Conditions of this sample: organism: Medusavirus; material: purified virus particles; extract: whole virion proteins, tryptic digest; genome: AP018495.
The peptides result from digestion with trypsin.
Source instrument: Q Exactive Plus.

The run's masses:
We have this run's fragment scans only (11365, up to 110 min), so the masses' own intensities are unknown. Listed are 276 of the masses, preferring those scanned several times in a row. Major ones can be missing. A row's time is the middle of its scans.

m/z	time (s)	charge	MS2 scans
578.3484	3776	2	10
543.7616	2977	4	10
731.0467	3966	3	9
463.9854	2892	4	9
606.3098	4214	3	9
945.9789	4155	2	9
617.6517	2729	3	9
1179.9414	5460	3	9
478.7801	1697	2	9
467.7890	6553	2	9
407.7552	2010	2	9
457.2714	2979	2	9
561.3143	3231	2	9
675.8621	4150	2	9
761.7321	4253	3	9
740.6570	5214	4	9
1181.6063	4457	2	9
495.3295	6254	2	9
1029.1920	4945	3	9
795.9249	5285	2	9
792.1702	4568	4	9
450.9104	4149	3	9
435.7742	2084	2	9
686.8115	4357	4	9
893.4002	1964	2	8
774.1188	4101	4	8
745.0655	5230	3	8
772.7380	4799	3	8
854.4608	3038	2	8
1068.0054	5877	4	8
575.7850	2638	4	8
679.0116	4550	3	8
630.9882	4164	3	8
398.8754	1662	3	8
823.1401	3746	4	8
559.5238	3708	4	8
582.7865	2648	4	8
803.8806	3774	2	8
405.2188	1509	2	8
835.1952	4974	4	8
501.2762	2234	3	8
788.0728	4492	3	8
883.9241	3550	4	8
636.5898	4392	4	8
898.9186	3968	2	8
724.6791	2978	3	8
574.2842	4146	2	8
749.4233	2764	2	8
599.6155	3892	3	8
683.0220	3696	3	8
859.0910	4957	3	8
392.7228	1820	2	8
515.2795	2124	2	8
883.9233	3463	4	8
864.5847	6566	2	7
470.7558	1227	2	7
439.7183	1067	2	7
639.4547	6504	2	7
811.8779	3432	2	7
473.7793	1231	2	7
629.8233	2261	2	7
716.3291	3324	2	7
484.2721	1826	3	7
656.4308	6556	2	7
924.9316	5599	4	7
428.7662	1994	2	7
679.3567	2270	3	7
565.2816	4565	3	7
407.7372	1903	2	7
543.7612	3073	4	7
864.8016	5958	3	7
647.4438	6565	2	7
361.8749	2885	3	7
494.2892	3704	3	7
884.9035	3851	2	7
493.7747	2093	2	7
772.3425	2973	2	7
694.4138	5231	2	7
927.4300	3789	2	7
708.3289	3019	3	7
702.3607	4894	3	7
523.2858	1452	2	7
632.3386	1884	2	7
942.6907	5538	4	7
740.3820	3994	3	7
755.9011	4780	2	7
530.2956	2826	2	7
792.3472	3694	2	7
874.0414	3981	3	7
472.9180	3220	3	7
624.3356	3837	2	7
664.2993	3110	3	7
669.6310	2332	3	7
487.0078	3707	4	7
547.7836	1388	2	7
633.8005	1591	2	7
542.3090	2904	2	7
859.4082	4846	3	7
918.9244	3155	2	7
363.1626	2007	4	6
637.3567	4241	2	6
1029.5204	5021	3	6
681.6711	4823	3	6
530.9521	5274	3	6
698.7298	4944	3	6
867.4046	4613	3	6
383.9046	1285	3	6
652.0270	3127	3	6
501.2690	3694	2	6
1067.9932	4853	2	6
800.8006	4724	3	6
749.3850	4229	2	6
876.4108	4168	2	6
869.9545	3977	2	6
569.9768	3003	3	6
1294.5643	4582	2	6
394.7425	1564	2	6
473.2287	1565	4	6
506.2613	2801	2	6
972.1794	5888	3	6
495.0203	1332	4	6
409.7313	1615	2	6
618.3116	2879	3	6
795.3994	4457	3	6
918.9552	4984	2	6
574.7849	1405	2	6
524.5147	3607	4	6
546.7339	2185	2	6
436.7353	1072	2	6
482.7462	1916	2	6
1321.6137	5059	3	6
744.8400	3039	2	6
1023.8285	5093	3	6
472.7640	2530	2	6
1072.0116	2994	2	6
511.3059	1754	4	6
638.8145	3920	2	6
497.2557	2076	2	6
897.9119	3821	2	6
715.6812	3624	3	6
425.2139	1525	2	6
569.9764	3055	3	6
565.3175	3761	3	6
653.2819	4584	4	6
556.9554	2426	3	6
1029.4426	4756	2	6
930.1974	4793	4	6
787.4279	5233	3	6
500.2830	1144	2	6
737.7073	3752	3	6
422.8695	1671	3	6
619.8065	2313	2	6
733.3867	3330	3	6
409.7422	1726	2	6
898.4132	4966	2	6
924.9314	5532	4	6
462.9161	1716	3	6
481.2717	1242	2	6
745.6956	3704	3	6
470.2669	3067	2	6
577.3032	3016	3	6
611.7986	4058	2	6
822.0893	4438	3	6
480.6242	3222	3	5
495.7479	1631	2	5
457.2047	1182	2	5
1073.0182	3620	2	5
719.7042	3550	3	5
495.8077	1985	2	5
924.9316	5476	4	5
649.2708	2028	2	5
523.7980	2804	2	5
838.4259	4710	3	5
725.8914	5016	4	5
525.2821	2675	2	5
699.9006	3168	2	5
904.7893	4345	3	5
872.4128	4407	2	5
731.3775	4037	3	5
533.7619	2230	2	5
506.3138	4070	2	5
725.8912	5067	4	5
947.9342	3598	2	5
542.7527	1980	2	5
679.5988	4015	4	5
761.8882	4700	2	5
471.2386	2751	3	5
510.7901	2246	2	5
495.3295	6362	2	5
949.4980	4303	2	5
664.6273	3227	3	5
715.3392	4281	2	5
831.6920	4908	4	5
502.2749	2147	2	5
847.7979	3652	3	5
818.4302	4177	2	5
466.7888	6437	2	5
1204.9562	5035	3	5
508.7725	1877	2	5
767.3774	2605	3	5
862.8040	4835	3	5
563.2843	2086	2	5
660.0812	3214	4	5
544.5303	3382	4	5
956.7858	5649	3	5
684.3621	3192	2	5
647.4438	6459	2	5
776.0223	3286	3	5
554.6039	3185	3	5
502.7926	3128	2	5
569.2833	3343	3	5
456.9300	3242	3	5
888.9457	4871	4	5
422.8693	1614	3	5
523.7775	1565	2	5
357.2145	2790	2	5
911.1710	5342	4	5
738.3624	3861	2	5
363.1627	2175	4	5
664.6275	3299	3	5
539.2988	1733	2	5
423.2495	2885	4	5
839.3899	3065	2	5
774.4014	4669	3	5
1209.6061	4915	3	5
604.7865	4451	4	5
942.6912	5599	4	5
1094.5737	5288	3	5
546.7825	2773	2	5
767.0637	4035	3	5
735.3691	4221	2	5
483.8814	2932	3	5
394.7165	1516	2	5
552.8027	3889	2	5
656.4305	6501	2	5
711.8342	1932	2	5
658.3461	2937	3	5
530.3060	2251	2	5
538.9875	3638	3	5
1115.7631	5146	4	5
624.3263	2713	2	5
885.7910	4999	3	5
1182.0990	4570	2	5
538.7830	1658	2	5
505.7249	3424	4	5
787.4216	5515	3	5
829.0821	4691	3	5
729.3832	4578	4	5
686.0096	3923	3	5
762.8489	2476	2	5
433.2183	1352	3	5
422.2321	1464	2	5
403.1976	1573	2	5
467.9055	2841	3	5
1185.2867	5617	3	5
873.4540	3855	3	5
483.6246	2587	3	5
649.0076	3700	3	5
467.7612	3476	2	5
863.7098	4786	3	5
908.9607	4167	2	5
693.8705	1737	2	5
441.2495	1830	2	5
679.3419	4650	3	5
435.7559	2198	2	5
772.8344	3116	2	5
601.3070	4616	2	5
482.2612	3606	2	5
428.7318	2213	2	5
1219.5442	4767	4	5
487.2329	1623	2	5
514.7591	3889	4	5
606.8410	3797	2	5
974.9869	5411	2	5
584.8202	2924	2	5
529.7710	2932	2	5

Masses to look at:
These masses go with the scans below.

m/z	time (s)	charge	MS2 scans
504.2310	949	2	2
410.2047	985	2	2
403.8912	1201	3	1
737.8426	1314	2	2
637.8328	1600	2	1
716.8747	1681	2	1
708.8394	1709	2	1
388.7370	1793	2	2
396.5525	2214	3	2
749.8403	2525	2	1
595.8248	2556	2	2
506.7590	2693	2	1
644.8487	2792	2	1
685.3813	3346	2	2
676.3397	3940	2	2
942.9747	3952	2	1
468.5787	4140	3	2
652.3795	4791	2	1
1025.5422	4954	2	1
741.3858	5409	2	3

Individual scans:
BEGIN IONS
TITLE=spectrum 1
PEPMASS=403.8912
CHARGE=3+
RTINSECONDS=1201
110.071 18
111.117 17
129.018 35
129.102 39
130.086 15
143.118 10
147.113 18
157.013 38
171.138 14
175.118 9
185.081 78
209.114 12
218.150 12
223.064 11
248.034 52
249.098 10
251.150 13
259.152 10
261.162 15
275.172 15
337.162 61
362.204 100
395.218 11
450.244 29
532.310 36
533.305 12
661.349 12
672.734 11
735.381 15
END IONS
Call: AQHIVEGISGAK (confidence 0.99)
Fragment ions:
110.071,Imm-H
129.102,y1-H2O
130.086,y1-NH3
147.113,y1
218.150,y2
251.150,HI internal
275.172,y3
337.162,b3
362.204,y4
450.244,b4
532.310,y6
661.349,y7
735.381,b7

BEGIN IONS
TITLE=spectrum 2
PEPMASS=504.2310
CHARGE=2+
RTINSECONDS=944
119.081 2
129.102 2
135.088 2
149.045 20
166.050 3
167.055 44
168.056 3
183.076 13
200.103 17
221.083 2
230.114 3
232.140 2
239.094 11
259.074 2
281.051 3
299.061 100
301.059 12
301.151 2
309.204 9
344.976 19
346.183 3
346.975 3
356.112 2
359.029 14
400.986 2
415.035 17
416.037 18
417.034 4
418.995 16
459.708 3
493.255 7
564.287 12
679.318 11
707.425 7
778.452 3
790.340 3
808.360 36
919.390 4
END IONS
Call: AQEDAFNGR (confidence 0.99)
Fragment ions:
183.076,b2-NH3
200.103,b2
232.140,y2
301.151,a3
346.183,y3
459.708,y8-H2O^2
493.255,y4
564.287,y5
679.318,y6
790.340,y7-H2O
808.360,y7
919.390,y8-NH3

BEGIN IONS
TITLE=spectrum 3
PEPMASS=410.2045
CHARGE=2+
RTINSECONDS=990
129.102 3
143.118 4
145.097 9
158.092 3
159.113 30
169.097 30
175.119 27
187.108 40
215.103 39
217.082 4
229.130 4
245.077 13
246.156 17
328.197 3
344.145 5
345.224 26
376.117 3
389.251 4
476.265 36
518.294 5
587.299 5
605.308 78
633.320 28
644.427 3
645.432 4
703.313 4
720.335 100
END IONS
Call: VDEMVAR (confidence 0.99)
Fragment ions:
158.092,y1-NH3
175.119,y1
187.108,a2
215.103,b2
217.082,DE-CO internal
229.130,y2-NH3
245.077,DE internal
246.156,y2
328.197,y3-NH3
344.145,b3
345.224,y3
376.117,DEM internal
476.265,y4
587.299,y5-H2O
605.308,y5
703.313,y6-NH3
720.335,y6

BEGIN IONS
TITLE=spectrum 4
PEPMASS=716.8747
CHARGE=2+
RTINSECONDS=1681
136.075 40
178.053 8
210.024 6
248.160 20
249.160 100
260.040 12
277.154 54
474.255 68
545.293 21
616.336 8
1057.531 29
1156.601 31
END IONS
Call: YIVGGAQQAAPETK (confidence 0.90)
Fragment ions:
136.075,Imm-Y
248.160,y2
249.160,a2
277.154,b2
474.255,y4
545.293,y5
616.336,y6
1057.531,y11
1156.601,y12

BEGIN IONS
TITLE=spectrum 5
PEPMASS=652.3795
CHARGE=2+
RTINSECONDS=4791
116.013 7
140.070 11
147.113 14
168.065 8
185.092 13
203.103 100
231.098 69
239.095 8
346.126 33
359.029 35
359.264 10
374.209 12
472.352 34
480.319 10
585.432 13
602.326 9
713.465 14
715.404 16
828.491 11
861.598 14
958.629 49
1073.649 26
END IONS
Call: TEDPYLLLLVK (confidence 0.99)
Fragment ions:
147.113,y1
203.103,a2
231.098,b2
346.126,b3
359.264,y3
374.209,PYL internal
472.352,y4
585.432,y5
861.598,y7
958.629,y8
1073.649,y9

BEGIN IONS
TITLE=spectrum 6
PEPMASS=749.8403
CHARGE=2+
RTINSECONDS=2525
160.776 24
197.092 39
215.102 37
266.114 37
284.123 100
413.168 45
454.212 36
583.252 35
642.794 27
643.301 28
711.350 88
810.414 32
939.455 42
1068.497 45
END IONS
Call: [Acetyl]-ATSEEEVKEC[Carbamidomethyl]FK (confidence 0.99)
Fragment ions:
197.092,b2-H2O
215.102,b2
284.123,b3-H2O
413.168,b4-H2O
454.212,y3
583.252,y4
642.794,y10^2
643.301,y10^2 isotope
711.350,y5
810.414,y6
939.455,y7
1068.497,y8

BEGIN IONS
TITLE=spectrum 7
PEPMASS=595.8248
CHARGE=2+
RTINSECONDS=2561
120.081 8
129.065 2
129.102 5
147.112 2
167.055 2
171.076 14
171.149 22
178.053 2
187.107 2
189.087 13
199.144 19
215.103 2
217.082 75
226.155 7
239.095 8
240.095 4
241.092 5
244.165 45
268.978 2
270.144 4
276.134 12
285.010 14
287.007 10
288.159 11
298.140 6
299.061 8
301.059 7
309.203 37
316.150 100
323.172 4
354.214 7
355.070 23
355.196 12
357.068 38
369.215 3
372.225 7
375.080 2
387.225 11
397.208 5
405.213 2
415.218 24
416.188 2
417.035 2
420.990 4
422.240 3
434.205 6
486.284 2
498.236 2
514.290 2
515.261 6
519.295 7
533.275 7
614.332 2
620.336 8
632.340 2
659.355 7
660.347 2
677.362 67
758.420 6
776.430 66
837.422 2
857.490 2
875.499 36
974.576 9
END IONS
Call: TDVVVGTFQPK (confidence 0.99)
Fragment ions:
120.081,Imm-F
129.102,y1-H2O
147.112,y1
171.149,VV-CO internal
187.107,DV-CO internal
189.087,a2
199.144,VV internal
215.103,DV internal
217.082,b2
226.155,y2-H2O
244.165,y2
276.134,FQ internal
288.159,a3
298.140,b3-H2O
316.150,b3
354.214,y3-H2O
355.196,y3-NH3
372.225,y3
387.225,a4
397.208,b4-H2O
405.213,VGTF internal
415.218,b4
434.205,GTFQ internal
514.290,b5
519.295,y4
620.336,y5
659.355,y6-H2O
677.362,y6
758.420,y7-H2O
776.430,y7
857.490,y8-H2O
875.499,y8

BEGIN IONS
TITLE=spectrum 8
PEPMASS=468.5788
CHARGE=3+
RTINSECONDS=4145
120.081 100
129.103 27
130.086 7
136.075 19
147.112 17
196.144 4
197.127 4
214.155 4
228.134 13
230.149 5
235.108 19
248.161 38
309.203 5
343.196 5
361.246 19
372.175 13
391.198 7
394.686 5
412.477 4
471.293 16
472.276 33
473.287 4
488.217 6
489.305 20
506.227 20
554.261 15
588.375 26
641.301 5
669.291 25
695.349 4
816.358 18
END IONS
Call: DFKDYFVQITK (confidence 0.99)
Fragment ions:
120.081,Imm-F
129.103,y1-H2O
130.086,y1-NH3
136.075,Imm-Y
147.112,y1
228.134,VQ internal
230.149,y2-H2O
235.108,a2
248.161,y2
343.196,QIT internal
361.246,y3
391.198,b3
471.293,y4-H2O
472.276,y4-NH3
488.217,b4-H2O
489.305,y4
506.227,b4
554.261,FKDY internal
588.375,y5
669.291,b5
816.358,b6

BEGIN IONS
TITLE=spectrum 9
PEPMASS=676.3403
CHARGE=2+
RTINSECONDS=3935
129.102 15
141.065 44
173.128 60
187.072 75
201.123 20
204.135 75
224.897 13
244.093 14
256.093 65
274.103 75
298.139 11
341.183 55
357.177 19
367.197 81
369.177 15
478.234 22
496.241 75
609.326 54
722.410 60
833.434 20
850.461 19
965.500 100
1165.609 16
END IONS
Call: unidentified

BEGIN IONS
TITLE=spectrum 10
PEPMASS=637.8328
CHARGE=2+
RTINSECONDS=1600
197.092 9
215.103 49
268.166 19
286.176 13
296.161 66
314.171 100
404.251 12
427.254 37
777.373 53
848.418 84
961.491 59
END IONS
Call: [Acetyl]-ATVLAGSNDKEK (confidence 0.90)
Fragment ions:
197.092,b2-H2O
215.103,b2
286.176,a3
296.161,b3-H2O
314.171,b3
404.251,y3
427.254,b4
777.373,y7
848.418,y8
961.491,y9

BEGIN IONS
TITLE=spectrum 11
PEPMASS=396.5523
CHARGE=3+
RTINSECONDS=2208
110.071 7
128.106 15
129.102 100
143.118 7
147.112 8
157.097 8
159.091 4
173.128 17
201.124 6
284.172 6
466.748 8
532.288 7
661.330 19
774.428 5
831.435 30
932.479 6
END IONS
Call: GVVTGIETFHK (confidence 0.99)
Fragment ions:
110.071,Imm-H
129.102,a2
147.112,y1
157.097,b2
173.128,VT-CO internal
201.124,VT internal
284.172,y2
466.748,y8^2
532.288,y4
661.330,y5
831.435,y7
932.479,y8

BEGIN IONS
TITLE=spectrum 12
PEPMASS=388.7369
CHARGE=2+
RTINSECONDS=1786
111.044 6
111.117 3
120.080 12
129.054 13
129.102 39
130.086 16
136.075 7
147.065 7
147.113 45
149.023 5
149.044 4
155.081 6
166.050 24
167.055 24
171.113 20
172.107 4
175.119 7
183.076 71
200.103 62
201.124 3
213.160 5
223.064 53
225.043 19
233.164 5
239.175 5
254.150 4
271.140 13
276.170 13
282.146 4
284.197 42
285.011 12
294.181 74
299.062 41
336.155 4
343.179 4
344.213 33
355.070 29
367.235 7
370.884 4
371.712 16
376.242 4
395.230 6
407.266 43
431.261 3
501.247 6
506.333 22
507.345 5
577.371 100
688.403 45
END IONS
Call: AQAVLFK (confidence 0.99)
Fragment ions:
120.080,Imm-F
129.102,y1-H2O
130.086,y1-NH3
147.113,y1
171.113,AV internal
172.107,a2
183.076,b2-NH3
200.103,b2
213.160,VL internal
271.140,b3
276.170,y2-H2O
284.197,AVL internal
294.181,y2
407.266,y3
506.333,y4
577.371,y5
688.403,y6-NH3

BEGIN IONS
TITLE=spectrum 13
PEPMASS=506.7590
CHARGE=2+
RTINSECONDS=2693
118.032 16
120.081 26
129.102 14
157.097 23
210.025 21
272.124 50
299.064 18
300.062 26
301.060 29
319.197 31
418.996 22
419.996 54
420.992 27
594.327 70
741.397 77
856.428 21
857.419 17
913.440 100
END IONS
Call: VGDFGFATAK (confidence 0.99)
Fragment ions:
120.081,Imm-F
129.102,a2
157.097,b2
272.124,b3
319.197,y3
594.327,y6
741.397,y7
856.428,y8
913.440,y9

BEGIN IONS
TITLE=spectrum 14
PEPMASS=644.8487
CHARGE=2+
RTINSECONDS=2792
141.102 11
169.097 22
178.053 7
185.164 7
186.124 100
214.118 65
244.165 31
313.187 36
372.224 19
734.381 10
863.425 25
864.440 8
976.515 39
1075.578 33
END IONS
Call: NVVLEQSFGAPK (confidence 0.99)
Fragment ions:
141.102,AP-CO internal
169.097,AP internal
186.124,a2
214.118,b2
244.165,y2
313.187,b3
372.224,y4
734.381,y7
863.425,y8
976.515,y9
1075.578,y10

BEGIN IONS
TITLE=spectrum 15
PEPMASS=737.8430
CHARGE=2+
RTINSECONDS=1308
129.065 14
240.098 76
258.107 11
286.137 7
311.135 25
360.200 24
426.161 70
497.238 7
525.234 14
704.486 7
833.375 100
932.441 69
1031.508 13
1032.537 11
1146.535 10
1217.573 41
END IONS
Call: EQADVVSQEEGQR (confidence 0.99)
Fragment ions:
240.098,b2-H2O
258.107,b2
286.137,ADV internal
311.135,b3-H2O
360.200,y3
426.161,b4-H2O
525.234,b5-H2O
833.375,y7
932.441,y8
1031.508,y9
1146.535,y10
1217.573,y11

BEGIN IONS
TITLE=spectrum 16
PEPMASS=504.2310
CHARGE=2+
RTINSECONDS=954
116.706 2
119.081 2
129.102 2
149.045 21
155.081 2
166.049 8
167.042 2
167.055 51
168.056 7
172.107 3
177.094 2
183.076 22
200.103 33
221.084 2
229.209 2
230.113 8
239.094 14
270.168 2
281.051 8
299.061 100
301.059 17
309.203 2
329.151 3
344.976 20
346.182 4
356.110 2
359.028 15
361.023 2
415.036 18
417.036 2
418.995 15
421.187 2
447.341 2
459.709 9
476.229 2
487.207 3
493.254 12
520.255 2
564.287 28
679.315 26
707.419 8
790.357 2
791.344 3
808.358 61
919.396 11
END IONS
Same precursor as scan 2 and at about the same time. Shared peaks include that scan's b2, y3, y4, y5, y6 and y7.
Call: AQEDAFNGR (confidence 0.99)
Fragment ions:
172.107,a2
183.076,b2-NH3
200.103,b2
346.182,y3
459.709,y8-H2O^2
476.229,y4-NH3
493.254,y4
564.287,y5
679.315,y6
790.357,y7-H2O
808.358,y7
919.396,y8-NH3

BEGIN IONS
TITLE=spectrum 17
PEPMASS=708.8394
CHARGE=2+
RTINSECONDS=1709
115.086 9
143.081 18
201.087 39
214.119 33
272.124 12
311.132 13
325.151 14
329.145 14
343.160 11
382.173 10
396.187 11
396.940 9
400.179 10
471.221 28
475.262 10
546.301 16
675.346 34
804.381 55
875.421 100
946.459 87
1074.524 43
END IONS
Call: AAAEQAAEEATQAR (confidence 0.99)
Fragment ions:
115.086,a2
143.081,b2
201.087,AE internal
214.119,b3
272.124,AAE internal
311.132,AEQ-H2O internal
325.151,b4-H2O
329.145,AEQ internal
343.160,b4
471.221,b5
475.262,y4
546.301,y5
675.346,y6
804.381,y7
875.421,y8
946.459,y9
1074.524,y10

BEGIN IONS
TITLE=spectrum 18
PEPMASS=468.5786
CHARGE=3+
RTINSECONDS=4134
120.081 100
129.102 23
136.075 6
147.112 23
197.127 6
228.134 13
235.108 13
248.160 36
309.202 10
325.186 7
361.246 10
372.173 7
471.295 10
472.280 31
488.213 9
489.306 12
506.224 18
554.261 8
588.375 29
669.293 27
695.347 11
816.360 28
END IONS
Same precursor as scan 8 and at about the same time. Recurring here: scan 8's b4, b5, b6, y1, y2, y3, y4 and y5.
Call: DFKDYFVQITK (confidence 0.99)
Fragment ions:
120.081,Imm-F
129.102,y1-H2O
136.075,Imm-Y
147.112,y1
228.134,VQ internal
235.108,a2
248.160,y2
361.246,y3
471.295,y4-H2O
472.280,y4-NH3
488.213,b4-H2O
489.306,y4
506.224,b4
554.261,FKDY internal
588.375,y5
669.293,b5
816.360,b6

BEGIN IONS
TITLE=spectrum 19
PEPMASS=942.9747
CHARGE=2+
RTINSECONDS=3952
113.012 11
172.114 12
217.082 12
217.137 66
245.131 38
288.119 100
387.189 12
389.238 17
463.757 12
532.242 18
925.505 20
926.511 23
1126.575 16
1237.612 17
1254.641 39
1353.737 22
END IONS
Call: MISEAVQSNPYYLELK (confidence 0.90)
Fragment ions:
217.082,SE internal
217.137,a2
245.131,b2
288.119,SEA internal
387.189,SEAV internal
389.238,y3
532.242,b5
925.505,y7
926.511,y7 isotope
1126.575,y9
1237.612,y10-NH3
1254.641,y10

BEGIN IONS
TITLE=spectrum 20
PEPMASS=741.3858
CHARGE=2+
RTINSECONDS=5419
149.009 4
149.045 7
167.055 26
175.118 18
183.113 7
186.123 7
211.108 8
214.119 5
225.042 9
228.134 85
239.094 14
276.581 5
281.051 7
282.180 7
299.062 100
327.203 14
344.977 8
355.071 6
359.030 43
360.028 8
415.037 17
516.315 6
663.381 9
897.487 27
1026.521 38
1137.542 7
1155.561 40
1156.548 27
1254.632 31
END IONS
Call: INVEESFFELVR (confidence 0.99)
Fragment ions:
175.118,y1
186.123,NV-CO internal
211.108,b2-NH3
214.119,NV internal
228.134,b2
327.203,b3
516.315,y4
663.381,y5
897.487,y7
1026.521,y8
1137.542,y9-H2O
1155.561,y9
1254.632,y10

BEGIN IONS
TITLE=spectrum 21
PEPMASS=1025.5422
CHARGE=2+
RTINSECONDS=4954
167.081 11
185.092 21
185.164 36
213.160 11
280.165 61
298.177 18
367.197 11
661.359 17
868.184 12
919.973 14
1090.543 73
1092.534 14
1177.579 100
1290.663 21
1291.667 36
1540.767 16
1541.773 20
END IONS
Call: VLPSLSYLSPQEEALFEK (confidence 0.90)
Fragment ions:
167.081,PS-H2O internal
185.092,PS internal
185.164,a2
213.160,b2
280.165,LPS-H2O internal
298.177,LPS internal
661.359,PSLSYL internal
1090.543,y9
1177.579,y10
1290.663,y11
1540.767,y13
1541.773,y13 isotope

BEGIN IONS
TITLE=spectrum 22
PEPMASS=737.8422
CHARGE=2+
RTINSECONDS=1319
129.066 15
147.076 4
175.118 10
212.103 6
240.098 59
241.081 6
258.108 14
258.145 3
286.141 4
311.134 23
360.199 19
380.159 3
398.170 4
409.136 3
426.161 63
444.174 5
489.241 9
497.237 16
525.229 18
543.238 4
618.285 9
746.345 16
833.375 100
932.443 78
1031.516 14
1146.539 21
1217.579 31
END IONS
The same precursor as scan 15 and at about the same time. Shared peaks include that scan's b2, y3, y7, y8, y9, y10 and y11.
Call: EQADVVSQEEGQR (confidence 0.99)
Fragment ions:
175.118,y1
240.098,b2-H2O
241.081,b2-NH3
258.108,b2
286.141,ADV internal
311.134,b3-H2O
360.199,y3
426.161,b4-H2O
444.174,b4
489.241,y4
525.229,b5-H2O
543.238,b5
618.285,y5
746.345,y6
833.375,y7
932.443,y8
1031.516,y9
1146.539,y10
1217.579,y11

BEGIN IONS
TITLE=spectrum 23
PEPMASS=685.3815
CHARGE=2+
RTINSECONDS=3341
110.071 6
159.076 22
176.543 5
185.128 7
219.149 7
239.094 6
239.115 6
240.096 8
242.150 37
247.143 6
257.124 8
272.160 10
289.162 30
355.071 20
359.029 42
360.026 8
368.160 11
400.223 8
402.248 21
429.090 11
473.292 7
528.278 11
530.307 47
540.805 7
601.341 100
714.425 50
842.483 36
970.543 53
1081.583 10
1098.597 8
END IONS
Call: SALQQQIAGAIGGR (confidence 0.99)
Fragment ions:
159.076,b2
185.128,AL internal
242.150,LQ internal
257.124,QQ internal
272.160,b3
289.162,y3
400.223,b4
402.248,y4
528.278,b5
530.307,y6
601.341,y7
714.425,y8
842.483,y9
970.543,y10
1098.597,y11

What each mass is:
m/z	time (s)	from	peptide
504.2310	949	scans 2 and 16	AQEDAFNGR
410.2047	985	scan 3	VDEMVAR
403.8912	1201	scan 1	AQHIVEGISGAK
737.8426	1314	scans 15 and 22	EQADVVSQEEGQR
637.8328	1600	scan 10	[Acetyl]-ATVLAGSNDKEK
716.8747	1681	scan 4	YIVGGAQQAAPETK
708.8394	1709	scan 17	AAAEQAAEEATQAR
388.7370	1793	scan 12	AQAVLFK
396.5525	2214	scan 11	GVVTGIETFHK
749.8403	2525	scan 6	[Acetyl]-ATSEEEVKEC[Carbamidomethyl]FK
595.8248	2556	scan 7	TDVVVGTFQPK
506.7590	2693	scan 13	VGDFGFATAK
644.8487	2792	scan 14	NVVLEQSFGAPK
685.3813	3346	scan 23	SALQQQIAGAIGGR
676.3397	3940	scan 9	unlabelled
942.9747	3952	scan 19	MISEAVQSNPYYLELK
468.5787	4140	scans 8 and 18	DFKDYFVQITK
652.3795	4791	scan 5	TEDPYLLLLVK
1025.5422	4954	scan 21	VLPSLSYLSPQEEALFEK
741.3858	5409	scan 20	INVEESFFELVR